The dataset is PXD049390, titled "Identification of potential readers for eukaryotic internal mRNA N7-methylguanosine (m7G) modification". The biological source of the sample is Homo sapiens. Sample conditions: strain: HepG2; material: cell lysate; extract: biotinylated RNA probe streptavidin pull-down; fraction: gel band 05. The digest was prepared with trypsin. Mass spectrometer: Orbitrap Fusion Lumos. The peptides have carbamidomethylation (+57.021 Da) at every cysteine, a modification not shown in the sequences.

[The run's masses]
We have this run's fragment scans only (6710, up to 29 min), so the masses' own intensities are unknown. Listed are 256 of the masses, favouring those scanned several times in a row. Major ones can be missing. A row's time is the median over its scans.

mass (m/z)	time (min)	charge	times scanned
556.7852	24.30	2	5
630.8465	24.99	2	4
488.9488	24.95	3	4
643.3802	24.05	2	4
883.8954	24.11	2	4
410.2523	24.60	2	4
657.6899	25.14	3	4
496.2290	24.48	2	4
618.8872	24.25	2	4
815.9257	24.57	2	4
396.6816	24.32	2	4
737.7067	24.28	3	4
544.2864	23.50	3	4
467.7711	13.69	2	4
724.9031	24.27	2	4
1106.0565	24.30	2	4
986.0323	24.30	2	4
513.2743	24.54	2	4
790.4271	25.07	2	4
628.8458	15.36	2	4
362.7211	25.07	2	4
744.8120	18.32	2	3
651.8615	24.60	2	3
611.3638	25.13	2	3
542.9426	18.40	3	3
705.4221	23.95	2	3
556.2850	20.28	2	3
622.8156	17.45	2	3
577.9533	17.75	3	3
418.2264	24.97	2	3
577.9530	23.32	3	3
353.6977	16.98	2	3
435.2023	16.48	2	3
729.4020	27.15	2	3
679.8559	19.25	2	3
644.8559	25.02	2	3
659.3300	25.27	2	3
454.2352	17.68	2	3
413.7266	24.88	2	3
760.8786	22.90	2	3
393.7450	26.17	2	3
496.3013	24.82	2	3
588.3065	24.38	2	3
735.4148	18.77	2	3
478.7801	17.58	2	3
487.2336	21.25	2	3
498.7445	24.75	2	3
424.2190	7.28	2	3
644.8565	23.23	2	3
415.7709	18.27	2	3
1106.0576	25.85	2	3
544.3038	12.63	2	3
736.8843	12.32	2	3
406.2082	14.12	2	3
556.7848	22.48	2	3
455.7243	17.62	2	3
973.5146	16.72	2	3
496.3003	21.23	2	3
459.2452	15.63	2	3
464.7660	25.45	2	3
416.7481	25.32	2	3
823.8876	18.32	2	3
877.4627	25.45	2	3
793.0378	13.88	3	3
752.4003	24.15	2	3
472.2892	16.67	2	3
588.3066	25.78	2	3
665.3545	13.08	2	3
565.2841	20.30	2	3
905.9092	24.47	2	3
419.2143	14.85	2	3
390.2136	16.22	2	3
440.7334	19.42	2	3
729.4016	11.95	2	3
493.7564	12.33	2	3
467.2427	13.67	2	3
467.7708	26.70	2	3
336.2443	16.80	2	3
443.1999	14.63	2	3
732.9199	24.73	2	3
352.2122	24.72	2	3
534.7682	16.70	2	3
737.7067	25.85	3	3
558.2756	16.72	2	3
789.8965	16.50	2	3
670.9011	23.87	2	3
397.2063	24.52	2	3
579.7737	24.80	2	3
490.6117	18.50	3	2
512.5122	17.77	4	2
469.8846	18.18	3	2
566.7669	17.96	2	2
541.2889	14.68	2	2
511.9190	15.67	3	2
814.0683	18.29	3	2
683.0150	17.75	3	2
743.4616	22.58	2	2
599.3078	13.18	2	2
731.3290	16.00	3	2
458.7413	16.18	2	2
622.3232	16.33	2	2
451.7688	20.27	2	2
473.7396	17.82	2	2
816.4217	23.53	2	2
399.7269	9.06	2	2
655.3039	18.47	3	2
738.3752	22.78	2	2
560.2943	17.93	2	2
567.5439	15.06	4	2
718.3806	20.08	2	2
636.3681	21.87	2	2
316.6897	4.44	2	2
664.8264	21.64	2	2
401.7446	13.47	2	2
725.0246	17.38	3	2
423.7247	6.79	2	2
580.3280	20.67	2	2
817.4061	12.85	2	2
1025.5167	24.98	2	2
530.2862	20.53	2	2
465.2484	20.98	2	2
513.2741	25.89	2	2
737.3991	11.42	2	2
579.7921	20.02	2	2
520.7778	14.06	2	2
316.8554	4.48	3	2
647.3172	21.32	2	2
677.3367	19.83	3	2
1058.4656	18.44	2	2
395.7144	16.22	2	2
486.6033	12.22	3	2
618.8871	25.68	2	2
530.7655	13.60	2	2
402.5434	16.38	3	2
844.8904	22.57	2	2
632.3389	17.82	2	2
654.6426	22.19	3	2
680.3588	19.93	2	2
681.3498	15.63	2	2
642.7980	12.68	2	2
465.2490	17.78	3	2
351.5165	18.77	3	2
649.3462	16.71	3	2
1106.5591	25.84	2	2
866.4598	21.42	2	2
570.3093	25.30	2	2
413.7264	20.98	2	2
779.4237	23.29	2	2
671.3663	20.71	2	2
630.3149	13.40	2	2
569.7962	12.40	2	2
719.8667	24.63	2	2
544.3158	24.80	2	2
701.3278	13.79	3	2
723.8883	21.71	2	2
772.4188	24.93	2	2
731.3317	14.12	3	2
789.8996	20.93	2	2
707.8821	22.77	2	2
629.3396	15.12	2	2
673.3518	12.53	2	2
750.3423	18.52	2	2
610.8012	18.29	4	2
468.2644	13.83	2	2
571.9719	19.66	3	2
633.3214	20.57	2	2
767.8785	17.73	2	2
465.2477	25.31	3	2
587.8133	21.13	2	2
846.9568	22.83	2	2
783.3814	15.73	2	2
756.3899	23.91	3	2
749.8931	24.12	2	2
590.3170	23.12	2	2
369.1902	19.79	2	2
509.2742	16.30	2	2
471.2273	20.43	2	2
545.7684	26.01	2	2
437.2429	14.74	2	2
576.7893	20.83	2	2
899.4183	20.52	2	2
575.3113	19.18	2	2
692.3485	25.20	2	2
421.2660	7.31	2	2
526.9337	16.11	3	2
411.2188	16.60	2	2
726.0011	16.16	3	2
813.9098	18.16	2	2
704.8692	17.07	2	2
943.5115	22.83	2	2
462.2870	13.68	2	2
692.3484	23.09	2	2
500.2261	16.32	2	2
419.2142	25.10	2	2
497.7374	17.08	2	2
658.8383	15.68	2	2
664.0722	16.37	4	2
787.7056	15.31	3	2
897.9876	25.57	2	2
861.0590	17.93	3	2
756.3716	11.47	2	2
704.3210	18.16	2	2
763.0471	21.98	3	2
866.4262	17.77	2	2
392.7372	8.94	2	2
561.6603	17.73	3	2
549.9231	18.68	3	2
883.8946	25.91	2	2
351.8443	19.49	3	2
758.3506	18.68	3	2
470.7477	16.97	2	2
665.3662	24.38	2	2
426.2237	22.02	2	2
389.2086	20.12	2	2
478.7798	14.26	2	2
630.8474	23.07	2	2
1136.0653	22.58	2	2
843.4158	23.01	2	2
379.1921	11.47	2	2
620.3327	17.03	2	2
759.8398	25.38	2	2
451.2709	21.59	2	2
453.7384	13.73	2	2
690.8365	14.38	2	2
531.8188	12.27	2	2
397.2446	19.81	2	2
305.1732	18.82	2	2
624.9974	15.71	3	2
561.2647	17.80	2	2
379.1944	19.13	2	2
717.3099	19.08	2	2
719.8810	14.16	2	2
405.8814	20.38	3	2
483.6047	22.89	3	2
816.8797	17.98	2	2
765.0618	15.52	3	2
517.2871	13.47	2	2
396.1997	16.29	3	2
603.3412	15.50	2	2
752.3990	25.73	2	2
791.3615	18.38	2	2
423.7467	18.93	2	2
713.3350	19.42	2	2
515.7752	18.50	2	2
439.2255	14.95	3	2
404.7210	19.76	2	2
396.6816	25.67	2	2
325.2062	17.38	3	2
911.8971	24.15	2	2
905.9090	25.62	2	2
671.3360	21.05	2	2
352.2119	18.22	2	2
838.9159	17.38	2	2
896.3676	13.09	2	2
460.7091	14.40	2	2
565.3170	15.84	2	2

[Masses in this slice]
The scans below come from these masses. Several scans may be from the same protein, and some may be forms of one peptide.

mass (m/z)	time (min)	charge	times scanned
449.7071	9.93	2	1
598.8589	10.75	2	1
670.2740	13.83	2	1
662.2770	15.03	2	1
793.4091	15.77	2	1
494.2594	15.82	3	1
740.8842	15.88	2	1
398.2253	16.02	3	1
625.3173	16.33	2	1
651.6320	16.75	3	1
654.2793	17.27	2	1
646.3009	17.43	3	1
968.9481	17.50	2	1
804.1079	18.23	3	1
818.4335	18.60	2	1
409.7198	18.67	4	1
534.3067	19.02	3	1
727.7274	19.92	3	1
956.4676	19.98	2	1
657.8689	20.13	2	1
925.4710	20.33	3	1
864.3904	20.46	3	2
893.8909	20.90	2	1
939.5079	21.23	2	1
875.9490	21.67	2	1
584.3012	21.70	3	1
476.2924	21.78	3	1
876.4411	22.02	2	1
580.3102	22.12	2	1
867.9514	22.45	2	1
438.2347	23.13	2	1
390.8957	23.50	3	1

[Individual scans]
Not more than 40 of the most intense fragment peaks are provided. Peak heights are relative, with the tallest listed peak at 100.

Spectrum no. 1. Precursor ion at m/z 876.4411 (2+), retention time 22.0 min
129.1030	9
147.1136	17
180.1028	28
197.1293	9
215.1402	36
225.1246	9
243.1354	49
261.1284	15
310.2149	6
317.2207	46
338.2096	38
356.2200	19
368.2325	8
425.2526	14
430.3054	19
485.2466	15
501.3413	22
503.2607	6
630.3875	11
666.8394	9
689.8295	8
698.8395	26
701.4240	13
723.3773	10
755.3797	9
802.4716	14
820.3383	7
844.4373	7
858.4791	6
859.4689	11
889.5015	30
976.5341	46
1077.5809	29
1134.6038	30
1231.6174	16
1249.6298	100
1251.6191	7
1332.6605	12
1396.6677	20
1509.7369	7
Peak annotations: 147.1136 y(1) +K, 317.2207 y(3) +GL, 430.3054 y(4) +I, 501.3413 y(5) +A, 630.3875 y(6) +E, 701.4240 y(7) +A, 802.4716 y(8) +T, 889.5015 y(9) +S, 976.5341 y(10) +S, 1077.5809 y(11) +T, 1134.6038 y(12) +G, 1249.6298 y(13) +N(+0.98), 1396.6677 y(14) +M(+15.99), 698.8395 y(14)++, 1509.7369 y(15) +L, 755.3797 y(15)++, 243.1354 b(2) +EL, 356.2200 b(3) +L, 503.2607 b(4) +M(+15.99), 129.1030 y(1)-H2O, 1231.6174 y(13)-H2O, 666.8394 y(14)-CH4SO++, 689.8295 y(14)-H2O++, 723.3773 y(15)-CH4SO++, 225.1246 b(2)-H2O, 338.2096 b(3)-H2O, 485.2466 b(4)-H2O, 215.1402 a(2), 261.1284 internal LM(+15.99)
Plausible peptides:
* ELLM(+15.99)N(+0.98)GTSSTAEAIGLK, probability 99%
From: Double-stranded RNA-binding protein Staufen homolog 2 (STAU2, Q9NUL3)

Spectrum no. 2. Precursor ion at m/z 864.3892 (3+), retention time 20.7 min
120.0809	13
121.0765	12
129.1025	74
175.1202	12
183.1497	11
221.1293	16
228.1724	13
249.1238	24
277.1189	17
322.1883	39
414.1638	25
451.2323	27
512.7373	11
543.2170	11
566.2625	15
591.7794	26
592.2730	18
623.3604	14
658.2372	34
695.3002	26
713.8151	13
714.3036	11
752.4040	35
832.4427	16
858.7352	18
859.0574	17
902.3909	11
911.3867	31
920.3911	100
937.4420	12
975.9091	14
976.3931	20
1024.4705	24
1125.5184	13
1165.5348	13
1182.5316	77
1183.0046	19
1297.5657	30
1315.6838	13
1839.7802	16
Peak annotations: 175.1202 y(1) +R, 322.1883 y(2) +F, 451.2323 y(3) +E, 566.2625 y(4) +D, 695.3002 y(5) +E, 937.4420 y(7) +NK, 1024.4705 y(8) +S, 512.7373 y(8)++, 1125.5184 y(9) +T, 1182.5316 y(10) +G, 591.7794 y(10)++, 1297.5657 y(11) +N(+0.98), 713.8151 y(12)++ +E, 1839.7802 y(17), 920.3911 y(17)++, 228.1724 b(2) +KV, 623.3604 b(5) +TFF, 752.4040 b(6) +E, 1165.5348 b(11), 911.3867 y(17)-H2O++, 975.9091 y(18)-H2O++, 976.3931 y(18)-NH3++, 832.4427 b(7)-NH3, 858.7352 prec-NH3+++, 221.1293 internal TF-CO, 249.1238 internal TF, 277.1189 internal FE, 414.1638 internal PGSGD, 120.0809 Imm-F
Plausible peptides:
* KVTFFEPGSGDEN(+0.98)GTSNKEDEFR, probability 99%
From: Double-stranded RNA-binding protein Staufen homolog 1 (STAU1, O95793)

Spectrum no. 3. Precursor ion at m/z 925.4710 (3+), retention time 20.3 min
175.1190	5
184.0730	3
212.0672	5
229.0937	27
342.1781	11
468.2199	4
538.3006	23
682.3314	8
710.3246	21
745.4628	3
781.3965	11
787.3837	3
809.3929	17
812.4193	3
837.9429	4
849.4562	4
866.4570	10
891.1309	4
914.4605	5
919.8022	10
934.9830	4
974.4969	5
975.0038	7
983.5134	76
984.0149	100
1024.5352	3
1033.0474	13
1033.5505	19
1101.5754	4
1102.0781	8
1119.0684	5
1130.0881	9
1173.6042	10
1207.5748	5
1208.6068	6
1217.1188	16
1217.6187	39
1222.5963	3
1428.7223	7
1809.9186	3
Peak annotations: 175.1190 y(1) +R, 538.3006 y(4) +YLS, 837.9429 y(14)++, 866.4570 y(15)++ +G, 934.9830 y(16)++ +H, 983.5134 y(17)++ +P, 1033.0474 y(18)++ +V, 1101.5754 y(19)++ +H, 1130.0881 y(20)++ +G, 1173.6042 y(21)++ +S, 1217.1188 y(22)++ +S, 229.0937 b(2) +NN, 342.1781 b(3) +I, 710.3246 b(7), 809.3929 b(8) +V, 1119.0684 b(21)++, 975.0038 y(17)-NH3++, 1024.5352 y(18)-NH3++, 1208.6068 y(22)-NH3++, 212.0672 b(2)-NH3, 682.3314 a(7), 781.3965 a(8), 919.8022 prec-NH3+++, 984.0149 y(17)++ isotope, 1033.5505 y(18)++ isotope, 1102.0781 y(19)++ isotope, 1217.6187 y(22)++ isotope
Plausible peptides:
* NNISSGHVPHGPLTRPSEQLDYLSR, probability 99%
From: Double-stranded RNA-binding protein Staufen homolog 1 (STAU1, O95793)

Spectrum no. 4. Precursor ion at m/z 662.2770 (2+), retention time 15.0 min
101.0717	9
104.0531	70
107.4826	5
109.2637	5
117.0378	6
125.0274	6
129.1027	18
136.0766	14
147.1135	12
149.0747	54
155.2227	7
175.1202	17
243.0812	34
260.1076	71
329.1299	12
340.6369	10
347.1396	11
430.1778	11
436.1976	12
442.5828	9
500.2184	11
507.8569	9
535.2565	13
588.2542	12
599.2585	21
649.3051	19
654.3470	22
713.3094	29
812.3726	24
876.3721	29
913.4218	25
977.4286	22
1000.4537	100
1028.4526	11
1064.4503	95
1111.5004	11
Peak annotations: 175.1202 y(1) +R, 436.1976 y(3) +NM(+15.99), 599.2585 y(4) +Y, 713.3094 y(5) +N, 876.3721 y(6) +Y, 977.4286 y(7) +T, 1064.4503 y(8) +S, 260.1076 b(2) +MQ, 347.1396 b(3) +S, 649.3051 y(5)-CH4SO, 812.3726 y(6)-CH4SO, 913.4218 y(7)-CH4SO, 1000.4537 y(8)-CH4SO, 588.2542 y(9)-NH3++, 243.0812 b(2)-NH3, 329.1299 b(3)-H2O, 430.1778 b(4)-H2O, 101.0717 Imm-Q, 104.0531 Imm-M, 136.0766 Imm-Y
Plausible peptides:
* MQSTYNYNM(+15.99)R, probability 99%
From: Double-stranded RNA-binding protein Staufen homolog 1 (STAU1, O95793)

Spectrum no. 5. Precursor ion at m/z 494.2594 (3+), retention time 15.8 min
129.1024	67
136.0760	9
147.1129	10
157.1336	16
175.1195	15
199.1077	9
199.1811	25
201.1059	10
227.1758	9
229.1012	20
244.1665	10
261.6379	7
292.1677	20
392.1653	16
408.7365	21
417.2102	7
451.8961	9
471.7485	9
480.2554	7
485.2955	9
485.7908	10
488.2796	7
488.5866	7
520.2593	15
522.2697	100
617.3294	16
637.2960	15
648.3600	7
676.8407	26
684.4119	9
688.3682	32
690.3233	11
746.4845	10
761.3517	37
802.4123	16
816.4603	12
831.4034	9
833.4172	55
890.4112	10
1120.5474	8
Peak annotations: 175.1195 y(1) +R, 522.2697 y(4) +PYS, 261.6379 y(4)++, 637.2960 y(5) +D, 833.4172 y(7) +PV, 417.2102 y(7)++, 676.8407 y(11)++, 520.2593 b(4), 648.3600 b(5) +K, 480.2554 b(8)++ +PVD, 471.7485 b(8)-NH3++, 488.5866 prec-NH3+++, 392.1653 internal PMY, 136.0760 Imm-Y
Plausible peptides:
* KPMYKPVDPYSR, probability 99%
From: Double-stranded RNA-binding protein Staufen homolog 1 (STAU1, O95793)

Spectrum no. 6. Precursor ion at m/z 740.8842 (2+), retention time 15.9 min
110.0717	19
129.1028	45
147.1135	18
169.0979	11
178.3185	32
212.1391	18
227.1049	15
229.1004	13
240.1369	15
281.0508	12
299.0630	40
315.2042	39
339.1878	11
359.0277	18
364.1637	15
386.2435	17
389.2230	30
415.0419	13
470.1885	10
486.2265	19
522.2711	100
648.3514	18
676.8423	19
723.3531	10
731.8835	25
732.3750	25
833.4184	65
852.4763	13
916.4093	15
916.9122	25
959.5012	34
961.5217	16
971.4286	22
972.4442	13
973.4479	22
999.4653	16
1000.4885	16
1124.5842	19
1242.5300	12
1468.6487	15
Same neutral mass as scan 5, in a different charge state and at about the same time. Shared peaks include that scan's b(5), y(4), y(7) and y(11)++.
Peak annotations: 522.2711 y(4), 833.4184 y(7) +PVD, 961.5217 y(8) +K, 1124.5842 y(9) +Y, 676.8423 y(11)++ +PM, 648.3514 b(5), 959.5012 b(8) +PVD, 339.1878 b(3)-H2O, 731.8835 prec-H2O++, 732.3750 prec-NH3++, 389.2230 internal YKP
Plausible peptides:
* KPMYKPVDPYSR, probability 90%
From: Double-stranded RNA-binding protein Staufen homolog 1 (STAU1, O95793)

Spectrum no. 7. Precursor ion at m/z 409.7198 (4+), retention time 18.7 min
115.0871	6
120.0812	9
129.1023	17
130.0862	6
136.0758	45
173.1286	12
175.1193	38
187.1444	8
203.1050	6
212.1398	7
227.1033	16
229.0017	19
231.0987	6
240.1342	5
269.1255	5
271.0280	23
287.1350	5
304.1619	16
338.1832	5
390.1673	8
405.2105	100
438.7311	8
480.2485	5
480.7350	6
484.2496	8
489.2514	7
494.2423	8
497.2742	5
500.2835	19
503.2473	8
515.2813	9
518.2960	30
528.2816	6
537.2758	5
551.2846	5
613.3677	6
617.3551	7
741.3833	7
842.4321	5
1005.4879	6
Peak annotations: 175.1193 y(1) +R, 304.1619 y(2) +E, 405.2105 y(3) +T, 203.1050 y(3)++, 518.2960 y(4) +L, 515.2813 b(4), 741.3833 b(6) +PE, 1005.4879 b(8) +YT, 503.2473 b(8)++, 287.1350 y(2)-NH3, 500.2835 y(4)-H2O, 613.3677 y(5)-H2O, 240.1342 b(2)-H2O, 497.2742 b(4)-H2O, 494.2423 b(8)-H2O++, 551.2846 b(9)-NH3++, 227.1033 internal EP, 231.0987 internal TE, 390.1673 internal PEY, 136.0758 Imm-Y
Plausible peptides:
* KEKEPEYTLLTER, probability 99%
From: Double-stranded RNA-binding protein Staufen homolog 1 (STAU1, O95793)

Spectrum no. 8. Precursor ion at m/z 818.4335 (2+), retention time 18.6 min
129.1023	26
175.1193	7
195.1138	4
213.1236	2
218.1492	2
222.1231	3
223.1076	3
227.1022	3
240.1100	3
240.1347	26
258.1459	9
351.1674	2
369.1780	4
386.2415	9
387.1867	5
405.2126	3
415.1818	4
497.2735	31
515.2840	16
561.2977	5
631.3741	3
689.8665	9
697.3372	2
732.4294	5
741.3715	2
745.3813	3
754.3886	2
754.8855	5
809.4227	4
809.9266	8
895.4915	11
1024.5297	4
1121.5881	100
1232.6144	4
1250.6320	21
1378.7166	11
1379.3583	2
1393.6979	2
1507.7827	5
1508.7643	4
The same neutral mass as scan 7, in a different charge state and at about the same time. Recurring here: that scan's b(4), y(1) and y(3).
Peak annotations: 175.1193 y(1) +R, 405.2126 y(3) +TE, 631.3741 y(5) +LL, 732.4294 y(6) +T, 895.4915 y(7) +Y, 1024.5297 y(8) +E, 1121.5881 y(9) +P, 561.2977 y(9)++, 1250.6320 y(10) +E, 1378.7166 y(11) +K, 689.8665 y(11)++, 1507.7827 y(12) +E, 754.3886 y(12)++, 258.1459 b(2) +KE, 386.2415 b(3) +K, 515.2840 b(4) +E, 1232.6144 y(10)-H2O, 745.3813 y(12)-H2O++, 240.1347 b(2)-H2O, 497.2735 b(4)-H2O, 809.9266 prec-NH3++, 227.1022 internal EP, 369.1780 internal EKE-H2O, 387.1867 internal EKE
Plausible peptides:
* KEKEPEYTLLTER, probability 99%
From: Double-stranded RNA-binding protein Staufen homolog 1 (STAU1, O95793)

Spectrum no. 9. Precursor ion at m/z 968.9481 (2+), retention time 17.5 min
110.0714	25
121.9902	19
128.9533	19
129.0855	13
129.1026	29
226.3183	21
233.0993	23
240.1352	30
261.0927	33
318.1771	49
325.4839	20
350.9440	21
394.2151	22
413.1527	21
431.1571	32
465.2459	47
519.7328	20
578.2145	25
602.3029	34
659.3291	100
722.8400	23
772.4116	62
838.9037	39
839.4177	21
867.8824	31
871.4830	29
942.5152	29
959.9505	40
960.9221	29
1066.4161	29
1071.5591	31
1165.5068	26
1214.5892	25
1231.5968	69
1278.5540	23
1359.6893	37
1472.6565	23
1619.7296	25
Peak annotations: 318.1771 y(3) +NGK, 465.2459 y(4) +F, 602.3029 y(5) +H, 659.3291 y(6) +G, 772.4116 y(7) +I, 871.4830 y(8) +V, 942.5152 y(9) +A, 1071.5591 y(10) +E, 1231.5968 y(11) +C, 1359.6893 y(12) +K, 838.9037 y(15)++ +STE, 261.0927 b(2) +ME, 578.2145 b(5) +STE, 1066.4161 b(9), 1165.5068 b(10) +V, 1278.5540 b(11) +I, 1472.6565 b(13) +GH, 1619.7296 b(14) +F, 129.1026 y(1)-H2O, 431.1571 b(4)-H2O, 233.0993 a(2), 959.9505 prec-H2O++, 110.0714 Imm-H
Plausible peptides:
* MESTEKCEAVIGHFNGK, probability 99%
From: RNA-binding motif, single-stranded-interacting protein 1 (RBMS1, P29558)

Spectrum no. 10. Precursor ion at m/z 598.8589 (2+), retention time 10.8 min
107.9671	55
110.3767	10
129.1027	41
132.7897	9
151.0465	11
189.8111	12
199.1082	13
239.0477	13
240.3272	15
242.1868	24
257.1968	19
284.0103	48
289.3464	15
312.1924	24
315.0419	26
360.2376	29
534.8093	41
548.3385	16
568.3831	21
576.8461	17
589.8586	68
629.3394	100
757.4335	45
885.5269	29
Peak annotations: 360.2376 y(3) +GRK, 629.3394 y(6) +PGD, 757.4335 y(7) +K, 885.5269 y(8) +K, 548.3385 y(10)++ +PI, 199.1082 b(2) +TP, 312.1924 b(3) +I, 568.3831 b(5) +KK, 129.1027 y(1)-H2O, 589.8586 prec-H2O++, 242.1868 internal IK, 257.1968 internal KK
Plausible peptides:
* TPIKKPGDGRK, probability 99%
From: Double-stranded RNA-binding protein Staufen homolog 1 (STAU1, O95793)

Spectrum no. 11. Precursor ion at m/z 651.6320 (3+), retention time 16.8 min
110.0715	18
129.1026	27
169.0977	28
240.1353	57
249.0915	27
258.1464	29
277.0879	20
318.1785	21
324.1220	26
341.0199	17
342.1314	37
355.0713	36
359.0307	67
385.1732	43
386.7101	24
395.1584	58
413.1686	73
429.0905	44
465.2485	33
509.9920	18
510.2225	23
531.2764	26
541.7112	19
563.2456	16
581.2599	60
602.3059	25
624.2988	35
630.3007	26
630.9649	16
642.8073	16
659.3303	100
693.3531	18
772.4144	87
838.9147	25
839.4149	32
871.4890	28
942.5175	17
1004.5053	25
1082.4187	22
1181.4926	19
Against scan 9, the neutral mass is about 15.99 Da heavier. Shared peaks include that scan's y(3), y(4), y(5), y(6), y(7), y(8), y(9) and y(15)++. Shifted by that mass: scan 9's b(2) to 277.0879, b(9) to 1082.4187, b(10) to 1181.4926.
Peak annotations: 318.1785 y(3) +NGK, 465.2485 y(4) +F, 602.3059 y(5) +H, 659.3303 y(6) +G, 772.4144 y(7) +I, 386.7101 y(7)++, 871.4890 y(8) +V, 942.5175 y(9) +A, 838.9147 y(15)++, 277.0879 b(2) +M(+15.99)E, 1082.4187 b(9), 541.7112 b(9)++, 1181.4926 b(10) +V, 129.1026 y(1)-H2O, 249.0915 a(2), 630.3007 prec-CH4SO+++, 110.0715 Imm-H, 839.4149 y(15)++ isotope
Plausible peptides:
* M(+15.99)ESTEKCEAVIGHFNGK, probability 99%
From: RNA-binding motif, single-stranded-interacting protein 1 (RBMS1, P29558)

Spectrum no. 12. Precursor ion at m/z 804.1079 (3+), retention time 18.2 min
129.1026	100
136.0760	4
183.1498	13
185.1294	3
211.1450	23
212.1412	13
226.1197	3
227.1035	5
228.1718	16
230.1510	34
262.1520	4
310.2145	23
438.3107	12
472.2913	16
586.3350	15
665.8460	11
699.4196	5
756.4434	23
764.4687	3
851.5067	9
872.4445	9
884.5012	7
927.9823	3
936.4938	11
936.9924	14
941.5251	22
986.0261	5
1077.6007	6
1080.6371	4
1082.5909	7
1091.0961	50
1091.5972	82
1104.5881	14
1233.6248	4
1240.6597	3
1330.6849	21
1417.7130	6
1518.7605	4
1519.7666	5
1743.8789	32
Peak annotations: 262.1520 y(2) +SR, 472.2913 y(4) +PI, 586.3350 y(5) +N, 699.4196 y(6) +I, 756.4434 y(7) +G, 884.5012 y(8) +Q, 941.5251 y(9) +G, 1104.5881 y(10) +Y, 1233.6248 y(11) +E, 1330.6849 y(12) +P, 665.8460 y(12)++, 1417.7130 y(13) +S, 1518.7605 y(14) +T, 1743.8789 y(16) +PQ, 872.4445 y(16)++, 936.4938 y(17)++ +K, 986.0261 y(18)++ +V, 1091.0961 y(20)++ +PI, 230.1510 b(2) +TK, 927.9823 y(17)-NH3++, 1082.5909 y(20)-NH3++, 212.1412 b(2)-H2O, 183.1498 internal PI-CO, 211.1450 internal PI, 226.1197 internal PQ, 227.1035 internal PE, 228.1718 internal VK, 310.2145 internal PIV, 438.3107 internal KPIV, 136.0760 Imm-Y, 936.9924 y(17)++ isotope, 1091.5972 y(20)++ isotope, 1519.7666 y(14) isotope
Plausible peptides:
* TKPIVKPQTSPEYGQGINPISR, probability 98%
From: Double-stranded RNA-binding protein Staufen homolog 1 (STAU1, O95793)

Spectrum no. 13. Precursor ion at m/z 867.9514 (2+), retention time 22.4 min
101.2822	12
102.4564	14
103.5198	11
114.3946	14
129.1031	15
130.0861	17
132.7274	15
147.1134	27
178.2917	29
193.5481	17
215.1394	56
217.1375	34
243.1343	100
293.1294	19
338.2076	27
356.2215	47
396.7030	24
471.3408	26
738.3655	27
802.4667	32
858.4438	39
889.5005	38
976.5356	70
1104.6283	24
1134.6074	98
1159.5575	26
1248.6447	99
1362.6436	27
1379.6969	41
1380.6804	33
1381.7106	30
Compared with scan 1, the neutral mass is about 16.98 Da lighter. The peaks in common include scan 1's b(2), b(3), y(1), y(8), y(9), y(10) and y(12). Moved by the same mass: scan 1's y(14) to 1379.6969.
Peak annotations: 147.1134 y(1) +K, 802.4667 y(8), 889.5005 y(9) +S, 976.5356 y(10) +S, 1134.6074 y(12) +GT, 1248.6447 y(13) +N, 1379.6969 y(14) +M, 243.1343 b(2) +EL, 356.2215 b(3) +L, 129.1031 y(1)-H2O, 130.0861 y(1)-NH3, 1362.6436 y(14)-NH3, 738.3655 y(15)-NH3++, 338.2076 b(3)-H2O, 215.1394 a(2)
Plausible peptides:
* ELLMNGTSSTAEAIGLK, probability 99%
From: Double-stranded RNA-binding protein Staufen homolog 2 (STAU2, Q9NUL3)

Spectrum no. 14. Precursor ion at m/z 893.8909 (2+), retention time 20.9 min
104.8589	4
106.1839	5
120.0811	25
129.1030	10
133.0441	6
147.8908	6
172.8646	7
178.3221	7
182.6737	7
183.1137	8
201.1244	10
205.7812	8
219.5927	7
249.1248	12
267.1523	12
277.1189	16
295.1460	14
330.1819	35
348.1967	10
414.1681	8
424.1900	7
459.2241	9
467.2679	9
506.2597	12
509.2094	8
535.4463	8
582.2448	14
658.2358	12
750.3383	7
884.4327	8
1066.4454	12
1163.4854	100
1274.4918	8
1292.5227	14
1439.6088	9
Peak annotations: 506.2597 y(5), 750.3383 y(7) +EN(+0.98), 1066.4454 y(11), 1163.4854 y(12) +P, 582.2448 y(12)++, 1292.5227 y(13) +E, 201.1244 b(2) +VT, 348.1967 b(3) +F, 1439.6088 b(14), 129.1030 y(1)-H2O, 1274.4918 y(13)-H2O, 183.1137 b(2)-H2O, 330.1819 b(3)-H2O, 249.1248 internal TF, 267.1523 internal FF-CO, 277.1189 internal FE, 295.1460 internal FF, 424.1900 internal FFE, 120.0811 Imm-F
Plausible peptides:
* VTFFEPGSGDEN(+0.98)GTSNK, probability 55%
* VTFFEPGSGDENGTSN(+0.98)K, probability 35%
From: Double-stranded RNA-binding protein Staufen homolog 1 (STAU1, O95793)

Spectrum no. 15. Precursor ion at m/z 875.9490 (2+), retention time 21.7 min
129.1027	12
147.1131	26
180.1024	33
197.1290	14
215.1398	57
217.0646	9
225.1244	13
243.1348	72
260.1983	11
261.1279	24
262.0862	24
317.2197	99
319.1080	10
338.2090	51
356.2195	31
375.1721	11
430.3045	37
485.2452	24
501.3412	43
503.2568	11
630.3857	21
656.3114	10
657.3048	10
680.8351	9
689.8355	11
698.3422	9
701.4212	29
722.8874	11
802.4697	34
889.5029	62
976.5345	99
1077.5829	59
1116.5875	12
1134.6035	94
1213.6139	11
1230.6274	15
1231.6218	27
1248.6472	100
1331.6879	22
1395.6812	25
Compared with scan 1, the neutral mass is about 0.98 Da lighter. Shared peaks include scan 1's y(5), y(6), y(7), y(8), y(9), y(10), y(11) and y(12). Shifted by that mass, divided by the ion's charge: that scan's y(13) to 1248.6472, y(14) to 1395.6812, y(14)++ to 698.3422.
Peak annotations: 147.1131 y(1) +K, 260.1983 y(2) +L, 317.2197 y(3) +G, 430.3045 y(4) +I, 501.3412 y(5) +A, 630.3857 y(6) +E, 701.4212 y(7) +A, 802.4697 y(8) +T, 889.5029 y(9) +S, 976.5345 y(10) +S, 1077.5829 y(11) +T, 1134.6035 y(12) +G, 1248.6472 y(13) +N, 1395.6812 y(14) +M(+15.99), 698.3422 y(14)++, 243.1348 b(2) +EL, 356.2195 b(3) +L, 503.2568 b(4) +M(+15.99), 129.1027 y(1)-H2O, 1116.5875 y(12)-H2O, 1230.6274 y(13)-H2O, 1231.6218 y(13)-NH3, 1331.6879 y(14)-CH4SO, 689.8355 y(14)-NH3++, 225.1244 b(2)-H2O, 338.2090 b(3)-H2O, 485.2452 b(4)-H2O, 656.3114 b(6)-H2O, 215.1398 a(2), 261.1279 internal LM(+15.99), 262.0862 internal M(+15.99)N, 319.1080 internal M(+15.99)NG, 375.1721 internal LM(+15.99)N
Plausible peptides:
* ELLM(+15.99)NGTSSTAEAIGLK, probability 99%
From: Double-stranded RNA-binding protein Staufen homolog 2 (STAU2, Q9NUL3)

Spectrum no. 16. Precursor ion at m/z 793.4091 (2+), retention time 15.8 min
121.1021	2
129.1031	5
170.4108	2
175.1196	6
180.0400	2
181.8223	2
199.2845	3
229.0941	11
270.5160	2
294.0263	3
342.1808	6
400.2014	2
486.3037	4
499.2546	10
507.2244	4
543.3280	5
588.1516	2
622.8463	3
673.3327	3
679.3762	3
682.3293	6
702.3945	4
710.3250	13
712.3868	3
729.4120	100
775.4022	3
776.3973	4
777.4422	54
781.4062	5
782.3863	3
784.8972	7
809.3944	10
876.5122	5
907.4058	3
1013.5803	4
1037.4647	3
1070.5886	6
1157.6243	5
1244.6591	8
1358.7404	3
Relative to scan 3, the neutral mass is about 1188.59 Da lighter. Shared peaks include scan 3's b(2), b(3), b(7), b(8) and y(1).
Peak annotations: 175.1196 y(1) +R, 486.3037 y(4) +PLT, 543.3280 y(5) +G, 777.4422 y(7) +PH, 876.5122 y(8) +V, 1013.5803 y(9) +H, 1070.5886 y(10) +G, 1157.6243 y(11) +S, 1244.6591 y(12) +S, 679.3762 y(13)++ +I, 229.0941 b(2) +NN, 342.1808 b(3) +I, 710.3250 b(7), 809.3944 b(8) +V, 682.3293 a(7), 784.8972 prec-NH3++
Plausible peptides:
* NNISSGHVPHGPLTR, probability 90%
From: Double-stranded RNA-binding protein Staufen homolog 1 (STAU1, O95793)

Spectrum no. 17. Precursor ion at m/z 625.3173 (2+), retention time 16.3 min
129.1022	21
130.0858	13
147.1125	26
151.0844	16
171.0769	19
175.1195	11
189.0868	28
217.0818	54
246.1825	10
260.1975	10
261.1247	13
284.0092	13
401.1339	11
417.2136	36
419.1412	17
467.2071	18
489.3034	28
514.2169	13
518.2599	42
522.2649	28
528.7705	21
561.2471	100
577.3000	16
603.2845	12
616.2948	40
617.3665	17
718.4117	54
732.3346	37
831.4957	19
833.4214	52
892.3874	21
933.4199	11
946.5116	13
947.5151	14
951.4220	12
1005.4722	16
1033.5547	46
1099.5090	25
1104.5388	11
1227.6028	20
Peak annotations: 147.1125 y(1) +K, 260.1975 y(2) +L, 489.3034 y(4) +TQ, 617.3665 y(5) +Q, 718.4117 y(6) +T, 831.4957 y(7) +L, 946.5116 y(8) +D, 1033.5547 y(9) +S, 217.0818 b(2) +TD, 419.1412 b(4) +SD, 129.1022 y(1)-H2O, 130.0858 y(1)-NH3, 401.1339 b(4)-H2O, 514.2169 b(5)-H2O, 189.0868 a(2), 947.5151 y(8) isotope
Plausible peptides:
* TDSDLTQTQLK, probability 99%
From: Protein angel homolog 2 (ANGEL2, Q5VTE6)

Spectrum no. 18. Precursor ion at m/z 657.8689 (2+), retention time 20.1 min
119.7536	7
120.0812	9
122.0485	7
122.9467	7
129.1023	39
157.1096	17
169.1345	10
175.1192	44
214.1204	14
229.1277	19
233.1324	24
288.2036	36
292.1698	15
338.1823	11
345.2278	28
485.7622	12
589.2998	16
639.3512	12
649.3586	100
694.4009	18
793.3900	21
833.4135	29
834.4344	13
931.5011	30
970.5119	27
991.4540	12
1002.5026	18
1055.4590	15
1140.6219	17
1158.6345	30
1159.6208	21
Peak annotations: 175.1192 y(1) +R, 345.2278 y(3) +VA, 834.4344 y(7), 931.5011 y(8) +P, 1158.6345 y(10) +NL, 694.4009 b(6), 970.5119 b(8) +FE, 485.7622 b(8)++, 1140.6219 b(10) +VA, 157.1096 y(1)-H2O, 229.1277 y(2)-NH3, 649.3586 prec-NH3++, 214.1204 internal VN, 120.0812 Imm-F
Plausible peptides:
* RNLPVNFEVAR, probability 99%
From: Double-stranded RNA-binding protein Staufen homolog 1 (STAU1, O95793)

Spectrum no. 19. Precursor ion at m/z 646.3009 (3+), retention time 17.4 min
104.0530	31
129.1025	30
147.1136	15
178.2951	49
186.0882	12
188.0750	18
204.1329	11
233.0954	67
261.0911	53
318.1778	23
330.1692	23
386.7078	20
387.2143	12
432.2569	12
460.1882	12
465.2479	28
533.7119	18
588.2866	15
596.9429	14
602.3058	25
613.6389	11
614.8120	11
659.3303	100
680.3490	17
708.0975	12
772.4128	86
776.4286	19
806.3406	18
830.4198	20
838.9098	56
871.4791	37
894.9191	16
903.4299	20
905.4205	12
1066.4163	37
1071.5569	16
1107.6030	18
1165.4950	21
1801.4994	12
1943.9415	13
Same neutral mass as scan 9, in a different charge state and at about the same time. Shared peaks include that scan's y(3), y(4), y(5), y(6), y(7), y(8), y(10) and y(15)++.
Peak annotations: 147.1136 y(1) +K, 204.1329 y(2) +G, 318.1778 y(3) +N, 465.2479 y(4) +F, 602.3058 y(5) +H, 659.3303 y(6) +G, 330.1692 y(6)++, 772.4128 y(7) +I, 386.7078 y(7)++, 871.4791 y(8) +V, 1071.5569 y(10) +EA, 680.3490 y(12)++ +KC, 838.9098 y(15)++ +STE, 903.4299 y(16)++ +E, 261.0911 b(2) +ME, 1066.4163 b(9), 533.7119 b(9)++, 1165.4950 b(10) +V, 129.1025 y(1)-H2O, 894.9191 y(16)-NH3++, 233.0954 a(2), 460.1882 internal CEAV, 104.0530 Imm-M
Plausible peptides:
* MESTEKCEAVIGHFNGK, probability 99%
From: RNA-binding motif, single-stranded-interacting protein 1 (RBMS1, P29558)

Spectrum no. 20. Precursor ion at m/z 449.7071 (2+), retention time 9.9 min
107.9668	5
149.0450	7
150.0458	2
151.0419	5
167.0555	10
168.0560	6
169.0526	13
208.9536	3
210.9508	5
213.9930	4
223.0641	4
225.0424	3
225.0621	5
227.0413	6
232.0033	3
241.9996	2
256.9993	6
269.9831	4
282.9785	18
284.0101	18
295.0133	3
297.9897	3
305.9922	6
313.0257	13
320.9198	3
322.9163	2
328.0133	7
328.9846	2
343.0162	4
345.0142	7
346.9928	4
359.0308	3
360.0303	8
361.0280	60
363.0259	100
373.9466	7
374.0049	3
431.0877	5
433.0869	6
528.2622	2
Peak annotations: 528.2622 y(4)
Plausible peptides:
* ESGPPHM(+15.99)K, probability 60%
From: Double-stranded RNA-binding protein Staufen homolog 1 (STAU1, O95793) (or a close relative), if the peptide is right

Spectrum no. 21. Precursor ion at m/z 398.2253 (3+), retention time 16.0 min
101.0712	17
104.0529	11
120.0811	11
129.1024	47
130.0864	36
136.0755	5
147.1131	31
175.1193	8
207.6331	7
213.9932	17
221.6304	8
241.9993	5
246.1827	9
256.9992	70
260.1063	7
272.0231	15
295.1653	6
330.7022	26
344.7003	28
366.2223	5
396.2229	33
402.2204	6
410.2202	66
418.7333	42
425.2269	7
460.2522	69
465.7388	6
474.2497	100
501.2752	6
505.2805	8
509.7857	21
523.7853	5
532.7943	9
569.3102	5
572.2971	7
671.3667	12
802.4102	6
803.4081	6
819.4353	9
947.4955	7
Peak annotations: 147.1131 y(1) +K, 246.1827 y(2) +V, 505.2805 y(4) +MQ, 221.6304 b(3)++ +RRE, 295.1653 b(4)++ +F, 344.7003 b(5)++ +V, 819.4353 b(6) +M, 410.2202 b(6)++, 947.4955 b(7) +Q, 474.2497 b(7)++, 523.7853 b(8)++ +V, 129.1024 y(1)-H2O, 130.0864 y(1)-NH3, 509.7857 y(8)-H2O++, 425.2269 b(3)-NH3, 572.2971 b(4)-NH3, 671.3667 b(5)-NH3, 802.4102 b(6)-NH3, 465.7388 b(7)-NH3++, 260.1063 internal MQ, 101.0712 Imm-Q, 104.0529 Imm-M, 120.0811 Imm-F
Plausible peptides:
* RREFVMQVK, probability 99%
From: Double-stranded RNA-binding protein Staufen homolog 1 (STAU1, O95793) (or a close relative)

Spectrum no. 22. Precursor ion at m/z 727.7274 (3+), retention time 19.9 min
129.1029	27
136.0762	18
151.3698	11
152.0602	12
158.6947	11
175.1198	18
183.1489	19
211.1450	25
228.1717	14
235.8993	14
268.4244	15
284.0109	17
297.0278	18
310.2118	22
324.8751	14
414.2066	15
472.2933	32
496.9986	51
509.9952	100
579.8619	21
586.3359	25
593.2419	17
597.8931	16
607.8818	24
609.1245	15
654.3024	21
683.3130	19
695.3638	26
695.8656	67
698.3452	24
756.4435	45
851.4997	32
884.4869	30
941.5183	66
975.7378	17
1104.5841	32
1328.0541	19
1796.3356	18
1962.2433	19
Compared with scan 12, the neutral mass is about 229.14 Da lighter. The peaks in common include that scan's y(4), y(5), y(7), y(8), y(9) and y(10).
Peak annotations: 175.1198 y(1) +R, 472.2933 y(4) +PIS, 586.3359 y(5) +N, 756.4435 y(7) +GI, 884.4869 y(8) +Q, 941.5183 y(9) +G, 1104.5841 y(10) +Y, 211.1450 b(2) +PI, 310.2118 b(3) +V, 851.4997 b(8), 183.1489 a(2), 136.0762 Imm-Y
Plausible peptides:
* PIVKPQTSPEYGQGINPISR, probability 99%
From: Double-stranded RNA-binding protein Staufen homolog 1 (STAU1, O95793)

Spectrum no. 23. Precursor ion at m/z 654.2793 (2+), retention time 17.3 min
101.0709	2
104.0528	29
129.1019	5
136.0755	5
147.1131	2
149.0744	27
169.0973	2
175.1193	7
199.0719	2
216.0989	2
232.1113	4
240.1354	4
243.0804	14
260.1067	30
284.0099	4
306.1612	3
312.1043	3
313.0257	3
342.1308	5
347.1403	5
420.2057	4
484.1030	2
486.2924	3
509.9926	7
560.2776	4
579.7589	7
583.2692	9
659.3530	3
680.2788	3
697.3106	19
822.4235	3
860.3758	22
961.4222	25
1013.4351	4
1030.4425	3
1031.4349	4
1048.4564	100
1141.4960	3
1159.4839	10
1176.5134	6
Against scan 4, the neutral mass is about 16.00 Da lighter. Shared peaks include scan 4's b(2), b(3) and y(1). Shifted by that mass: scan 4's y(3) to 420.2057, y(4) to 583.2692, y(5) to 697.3106, y(6) to 860.3758, y(7) to 961.4222.
Peak annotations: 175.1193 y(1) +R, 306.1612 y(2) +M, 420.2057 y(3) +N, 583.2692 y(4) +Y, 697.3106 y(5) +N, 860.3758 y(6) +Y, 961.4222 y(7) +T, 1048.4564 y(8) +S, 1176.5134 y(9) +Q, 260.1067 b(2) +MQ, 347.1403 b(3) +S, 680.2788 y(5)-NH3, 1030.4425 y(8)-H2O, 1031.4349 y(8)-NH3, 1159.4839 y(9)-NH3, 579.7589 y(9)-H2O++, 243.0804 b(2)-NH3, 232.1113 a(2), 216.0989 internal QS, 101.0709 Imm-Q, 104.0528 Imm-M, 136.0755 Imm-Y
Plausible peptides:
* MQSTYNYNMR, probability 99%
From: Double-stranded RNA-binding protein Staufen homolog 1 (STAU1, O95793)

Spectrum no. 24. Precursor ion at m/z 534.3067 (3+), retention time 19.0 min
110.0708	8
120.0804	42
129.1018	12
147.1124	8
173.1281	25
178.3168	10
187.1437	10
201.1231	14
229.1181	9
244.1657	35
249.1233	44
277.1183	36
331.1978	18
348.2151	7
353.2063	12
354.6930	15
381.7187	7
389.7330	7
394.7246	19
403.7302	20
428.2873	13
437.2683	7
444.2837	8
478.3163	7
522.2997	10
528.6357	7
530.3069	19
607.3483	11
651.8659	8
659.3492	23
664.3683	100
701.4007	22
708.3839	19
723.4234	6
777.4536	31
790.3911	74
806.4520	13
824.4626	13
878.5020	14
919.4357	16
Peak annotations: 147.1124 y(1) +K, 244.1657 y(2) +P, 331.1978 y(3) +S, 444.2837 y(4) +L, 607.3483 y(5) +Y, 664.3683 y(6) +G, 777.4536 y(7) +L, 878.5020 y(8) +T, 478.3163 b(4), 723.4234 b(7) +SGT, 824.4626 b(8) +T, 129.1018 y(1)-H2O, 353.2063 b(7)-H2O++, 806.4520 b(8)-H2O, 403.7302 b(8)-H2O++, 528.6357 prec-NH3+++, 428.2873 internal KVIS, 110.0708 Imm-H
Plausible peptides:
* HKVISGTTLGYLSPK, probability 99%
From: Double-stranded RNA-binding protein Staufen homolog 2 (STAU2, Q9NUL3)
Another precursor seems to contribute: FEMEQNLR/2 at m/z 533.75, with 277.1183 b(2), 530.3069 y(4), 659.3492 y(5), 790.3911 y(6), 919.4357 y(7)

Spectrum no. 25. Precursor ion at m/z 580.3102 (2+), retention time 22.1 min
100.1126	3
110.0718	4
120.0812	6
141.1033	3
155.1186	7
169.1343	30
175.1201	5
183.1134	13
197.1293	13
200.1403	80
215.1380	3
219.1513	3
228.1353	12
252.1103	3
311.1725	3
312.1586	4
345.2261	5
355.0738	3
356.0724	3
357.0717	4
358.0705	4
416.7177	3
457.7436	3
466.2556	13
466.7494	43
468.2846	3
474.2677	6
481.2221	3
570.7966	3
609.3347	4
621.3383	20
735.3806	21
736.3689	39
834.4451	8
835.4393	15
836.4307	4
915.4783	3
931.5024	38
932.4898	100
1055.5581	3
Peak annotations: 175.1201 y(1) +R, 345.2261 y(3) +VA, 474.2677 y(4) +E, 621.3383 y(5) +F, 311.1725 y(5)++, 736.3689 y(6) +N(+0.98), 835.4393 y(7) +V, 932.4898 y(8) +P, 466.7494 y(8)++, 228.1353 b(2) +NL, 457.7436 y(8)-H2O++, 200.1403 a(2), 169.1343 internal PV-CO, 197.1293 internal PV, 312.1586 internal PVN(+0.98), 120.0812 Imm-F
Plausible peptides:
* NLPVN(+0.98)FEVAR, probability 98%
From: Double-stranded RNA-binding protein Staufen homolog 1 (STAU1, O95793)

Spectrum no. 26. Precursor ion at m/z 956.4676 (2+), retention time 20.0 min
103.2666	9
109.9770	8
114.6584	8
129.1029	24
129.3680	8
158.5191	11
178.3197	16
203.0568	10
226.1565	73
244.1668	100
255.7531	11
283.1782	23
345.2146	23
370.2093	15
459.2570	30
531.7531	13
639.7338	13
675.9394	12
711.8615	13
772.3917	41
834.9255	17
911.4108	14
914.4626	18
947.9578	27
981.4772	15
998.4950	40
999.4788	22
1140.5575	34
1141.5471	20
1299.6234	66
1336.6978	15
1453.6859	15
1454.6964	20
Peak annotations: 244.1668 y(2) +PK, 345.2146 y(3) +T, 459.2570 y(4) +N, 772.3917 y(7) +PTN(+0.98), 998.4950 y(9) +PE, 1299.6234 y(12) +PGF, 834.9255 y(16)++, 914.4626 b(9), 1140.5575 b(11) +PE, 1453.6859 b(14) +PTN(+0.98), 129.1029 y(1)-H2O, 226.1565 y(2)-H2O, 981.4772 y(9)-NH3, 947.9578 prec-NH3++, 283.1782 internal GPK, 370.2093 internal SGPK, 1454.6964 b(14) isotope
Plausible peptides:
* GWSGPKPGFPEPTN(+0.98)NTPK, probability 90%
From: Double-stranded RNA-binding protein Staufen homolog 2 (STAU2, Q9NUL3)

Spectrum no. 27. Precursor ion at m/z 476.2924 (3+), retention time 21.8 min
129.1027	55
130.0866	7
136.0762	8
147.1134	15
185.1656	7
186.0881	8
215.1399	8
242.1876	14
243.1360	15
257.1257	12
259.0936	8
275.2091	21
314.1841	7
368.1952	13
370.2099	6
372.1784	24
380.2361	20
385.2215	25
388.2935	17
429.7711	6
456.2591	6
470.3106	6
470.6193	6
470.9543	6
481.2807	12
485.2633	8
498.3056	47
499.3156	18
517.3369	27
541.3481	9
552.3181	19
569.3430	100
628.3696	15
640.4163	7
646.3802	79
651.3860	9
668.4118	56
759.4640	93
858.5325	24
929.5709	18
Peak annotations: 147.1134 y(1) +K, 275.2091 y(2) +K, 388.2935 y(3) +L, 517.3369 y(4) +E, 646.3802 y(5) +E, 759.4640 y(6) +L, 380.2361 y(6)++, 858.5325 y(7) +V, 429.7711 y(7)++, 929.5709 y(8) +A, 314.1841 b(3) +KNA, 385.2215 b(4) +A, 498.3056 b(5) +I, 569.3430 b(6) +A, 668.4118 b(7) +V, 129.1027 y(1)-H2O, 130.0866 y(1)-NH3, 628.3696 y(5)-H2O, 368.1952 b(4)-NH3, 481.2807 b(5)-NH3, 552.3181 b(6)-NH3, 651.3860 b(7)-NH3, 470.3106 a(5), 541.3481 a(6), 640.4163 a(7), 470.6193 prec-NH3+++, 186.0881 internal NA, 215.1399 internal LE-CO, 242.1876 internal LK, 243.1360 internal LE, 257.1257 internal NAA, 259.0936 internal EE, 370.2099 internal NAAI, 372.1784 internal LEE, 485.2633 internal LEEL, 470.9543 prec-NH3+++ isotope
Plausible peptides:
* KNAAIAVLEELKK, probability 99%
From: Double-stranded RNA-binding protein Staufen homolog 1 (STAU1, O95793)

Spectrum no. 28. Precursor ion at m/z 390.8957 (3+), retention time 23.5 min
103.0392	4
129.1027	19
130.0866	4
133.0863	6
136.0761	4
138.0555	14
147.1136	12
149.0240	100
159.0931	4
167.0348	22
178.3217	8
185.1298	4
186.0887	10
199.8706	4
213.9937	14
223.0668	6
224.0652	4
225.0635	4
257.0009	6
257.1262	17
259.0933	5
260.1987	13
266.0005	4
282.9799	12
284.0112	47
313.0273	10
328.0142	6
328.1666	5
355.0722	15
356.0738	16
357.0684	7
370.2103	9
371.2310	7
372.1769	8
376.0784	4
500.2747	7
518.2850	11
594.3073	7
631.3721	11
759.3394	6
Peak annotations: 147.1136 y(1) +K, 260.1987 y(2) +L, 518.2850 y(4) +EE, 631.3721 y(5) +L, 186.0887 b(2) +NA, 257.1262 b(3) +A, 370.2103 b(4) +I, 129.1027 y(1)-H2O, 130.0866 y(1)-NH3, 371.2310 y(3)-H2O, 500.2747 y(4)-H2O, 372.1769 internal LEE
Plausible peptides:
* NAAIAVLEELK, probability 99%
From: Double-stranded RNA-binding protein Staufen homolog 1 (STAU1, O95793)

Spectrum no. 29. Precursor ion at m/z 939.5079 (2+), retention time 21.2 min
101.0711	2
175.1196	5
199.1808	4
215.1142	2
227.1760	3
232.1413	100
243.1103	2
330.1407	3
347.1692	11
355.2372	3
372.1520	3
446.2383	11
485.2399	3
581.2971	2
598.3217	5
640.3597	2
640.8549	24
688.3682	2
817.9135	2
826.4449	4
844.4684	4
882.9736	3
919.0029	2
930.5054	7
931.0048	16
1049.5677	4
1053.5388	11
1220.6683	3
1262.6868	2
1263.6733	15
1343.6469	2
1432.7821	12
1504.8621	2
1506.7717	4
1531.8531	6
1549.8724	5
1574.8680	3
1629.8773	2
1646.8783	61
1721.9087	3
Peak annotations: 175.1196 y(1) +R, 232.1413 y(2) +G, 347.1692 y(3) +N(+0.98), 446.2383 y(4) +V, 688.3682 y(6) +LE, 844.4684 y(7) +R, 640.8549 y(11)++, 882.9736 y(15)++, 227.1760 b(2) +IL, 355.2372 b(3) +Q, 598.3217 b(5) +NE, 1432.7821 b(12), 1531.8531 b(13) +V, 1646.8783 b(14) +N(+0.98), 215.1142 y(2)-NH3, 330.1407 y(3)-NH3, 1053.5388 y(9)-NH3, 1262.6868 y(11)-H2O, 1263.6733 y(11)-NH3, 1506.7717 y(13)-NH3, 817.9135 y(14)-NH3++, 581.2971 b(5)-NH3, 199.1808 a(2), 930.5054 prec-H2O++, 931.0048 prec-NH3++, 243.1103 internal QN, 372.1520 internal QNE, 485.2399 internal LQNE, 101.0711 Imm-Q
Plausible peptides:
* ILQNEPLPERLEVN(+0.98)GR, probability 99%
From: Double-stranded RNA-binding protein Staufen homolog 1 (STAU1, O95793)

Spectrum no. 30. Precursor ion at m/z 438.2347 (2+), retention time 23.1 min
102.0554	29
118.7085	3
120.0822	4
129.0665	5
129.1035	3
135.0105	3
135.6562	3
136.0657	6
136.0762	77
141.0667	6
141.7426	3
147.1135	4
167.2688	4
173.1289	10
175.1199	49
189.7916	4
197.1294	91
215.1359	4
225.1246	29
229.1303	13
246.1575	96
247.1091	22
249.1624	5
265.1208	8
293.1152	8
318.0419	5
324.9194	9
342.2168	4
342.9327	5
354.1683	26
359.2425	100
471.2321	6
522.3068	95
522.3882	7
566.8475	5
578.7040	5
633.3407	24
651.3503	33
Peak annotations: 175.1199 y(1) +R, 246.1575 y(2) +A, 359.2425 y(3) +L, 522.3068 y(4) +Y, 651.3503 y(5) +E, 225.1246 b(2) +(-17.03)-QL, 354.1683 b(3) +E, 229.1303 y(2)-NH3, 342.2168 y(3)-NH3, 633.3407 y(5)-H2O, 197.1294 a(2), 265.1208 internal EY-CO, 293.1152 internal EY, 102.0554 Imm-E, 136.0762 Imm-Y
Plausible peptides:
* (-17.03)-QLEYLAR, probability 99%
From: Double-stranded RNA-binding protein Staufen homolog 2 (STAU2, Q9NUL3)

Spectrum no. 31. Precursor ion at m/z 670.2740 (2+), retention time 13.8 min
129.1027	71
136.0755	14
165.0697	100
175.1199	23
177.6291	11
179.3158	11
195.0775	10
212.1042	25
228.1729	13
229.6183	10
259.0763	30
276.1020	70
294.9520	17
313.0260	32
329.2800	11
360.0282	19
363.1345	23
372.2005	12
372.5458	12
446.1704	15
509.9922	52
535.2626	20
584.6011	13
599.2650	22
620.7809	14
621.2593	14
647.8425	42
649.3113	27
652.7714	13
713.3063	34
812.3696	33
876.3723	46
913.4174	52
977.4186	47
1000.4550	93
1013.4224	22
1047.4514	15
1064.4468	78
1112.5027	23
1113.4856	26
Relative to scan 4, this peptide measures about 15.99 Da heavier. Shared peaks include scan 4's y(1), y(4), y(5), y(6), y(7) and y(8). Moved by the same mass: scan 4's b(2) to 276.1020, b(3) to 363.1345.
Peak annotations: 175.1199 y(1) +R, 599.2650 y(4) +YNM(+15.99), 713.3063 y(5) +N, 876.3723 y(6) +Y, 977.4186 y(7) +T, 1064.4468 y(8) +S, 276.1020 b(2) +M(+15.99)Q, 363.1345 b(3) +S, 372.2005 y(3)-CH4SO, 535.2626 y(4)-CH4SO, 649.3113 y(5)-CH4SO, 812.3696 y(6)-CH4SO, 913.4174 y(7)-CH4SO, 1000.4550 y(8)-CH4SO, 212.1042 b(2)-CH4SO, 259.0763 b(2)-NH3, 446.1704 b(4)-H2O, 136.0755 Imm-Y
Plausible peptides:
* M(+15.99)QSTYNYNM(+15.99)R, probability 99%
From: Double-stranded RNA-binding protein Staufen homolog 1 (STAU1, O95793)

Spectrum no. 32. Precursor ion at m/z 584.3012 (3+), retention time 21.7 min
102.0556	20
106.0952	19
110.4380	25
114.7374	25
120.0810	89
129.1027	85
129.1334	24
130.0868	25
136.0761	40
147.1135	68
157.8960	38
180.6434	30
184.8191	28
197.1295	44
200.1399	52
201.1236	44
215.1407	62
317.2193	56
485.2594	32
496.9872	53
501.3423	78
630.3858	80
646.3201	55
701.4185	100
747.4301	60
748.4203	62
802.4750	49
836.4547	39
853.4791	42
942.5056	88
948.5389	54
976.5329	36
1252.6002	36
Same neutral mass as scan 15, at another charge and at about the same time. The peaks in common include scan 15's y(1), y(3), y(5), y(6), y(7), y(8) and y(10).
Peak annotations: 147.1135 y(1) +K, 317.2193 y(3) +GL, 501.3423 y(5) +AI, 630.3858 y(6) +E, 701.4185 y(7) +A, 802.4750 y(8) +T, 976.5329 y(10) +SS, 129.1027 y(1)-H2O, 130.0868 y(1)-NH3, 102.0556 a(1), 215.1407 a(2)
Plausible peptides:
* ELLM(+15.99)NGTSSTAEAIGLK, probability 90%
From: Double-stranded RNA-binding protein Staufen homolog 2 (STAU2, Q9NUL3)

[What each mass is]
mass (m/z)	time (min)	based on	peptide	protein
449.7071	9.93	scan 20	ESGPPHM(+15.99)K (uncertain)	STAU1 (or a close relative), if the peptide is right
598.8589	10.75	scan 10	TPIKKPGDGRK	STAU1
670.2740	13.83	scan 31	M(+15.99)QSTYNYNM(+15.99)R	STAU1
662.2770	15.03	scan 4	MQSTYNYNM(+15.99)R	STAU1
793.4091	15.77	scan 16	NNISSGHVPHGPLTR	STAU1
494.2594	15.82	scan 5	KPMYKPVDPYSR	STAU1
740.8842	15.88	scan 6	KPMYKPVDPYSR	STAU1
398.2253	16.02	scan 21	RREFVMQVK	STAU1 (or a close relative)
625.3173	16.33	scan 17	TDSDLTQTQLK	ANGEL2
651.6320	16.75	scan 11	M(+15.99)ESTEKCEAVIGHFNGK	RBMS1
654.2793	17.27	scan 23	MQSTYNYNMR	STAU1
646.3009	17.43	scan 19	MESTEKCEAVIGHFNGK	RBMS1
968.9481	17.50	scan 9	MESTEKCEAVIGHFNGK	RBMS1
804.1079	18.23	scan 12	TKPIVKPQTSPEYGQGINPISR	STAU1
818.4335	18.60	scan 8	KEKEPEYTLLTER	STAU1
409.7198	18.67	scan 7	KEKEPEYTLLTER	STAU1
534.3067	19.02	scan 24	HKVISGTTLGYLSPK	STAU2
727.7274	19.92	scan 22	PIVKPQTSPEYGQGINPISR	STAU1
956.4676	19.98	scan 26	GWSGPKPGFPEPTN(+0.98)NTPK	STAU2
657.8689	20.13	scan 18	RNLPVNFEVAR	STAU1
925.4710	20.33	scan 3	NNISSGHVPHGPLTRPSEQLDYLSR	STAU1
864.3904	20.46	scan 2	KVTFFEPGSGDEN(+0.98)GTSNKEDEFR	STAU1
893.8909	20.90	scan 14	VTFFEPGSGDEN(+0.98)GTSNK (site uncertain)	STAU1
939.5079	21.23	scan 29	ILQNEPLPERLEVN(+0.98)GR	STAU1
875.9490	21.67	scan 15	ELLM(+15.99)NGTSSTAEAIGLK	STAU2
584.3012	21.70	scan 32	ELLM(+15.99)NGTSSTAEAIGLK	STAU2
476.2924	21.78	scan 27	KNAAIAVLEELKK	STAU1
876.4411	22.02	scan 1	ELLM(+15.99)N(+0.98)GTSSTAEAIGLK	STAU2
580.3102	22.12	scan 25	NLPVN(+0.98)FEVAR	STAU1
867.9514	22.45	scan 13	ELLMNGTSSTAEAIGLK	STAU2
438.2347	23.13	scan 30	(-17.03)-QLEYLAR	STAU2
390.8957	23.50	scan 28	NAAIAVLEELK	STAU1

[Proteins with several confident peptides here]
- Scans 1, 13, 15, 24, 26, 30 and 32: 4 peptides of Double-stranded RNA-binding protein Staufen homolog 2 (STAU2, Q9NUL3). These scans cover residues 393-410, 428-442, 467-483 and 499-505 of its 570 residues.
- Scans 2, 3, 4, 5, 6, 7, 8, 10, 12, 14, 16, 18, 21, 22, 23, 25, 27, 28, 29 and 31: 16 peptides of Double-stranded RNA-binding protein Staufen homolog 1 (STAU1, O95793). These scans cover residues 87-108, 159-174, 196-206, 239-251, 269-290, 299-311, 316-324, 372-404 and 474-498 of its 577 residues. 1 of the peptides could also come from a close relative. Scan 20 may belong here too.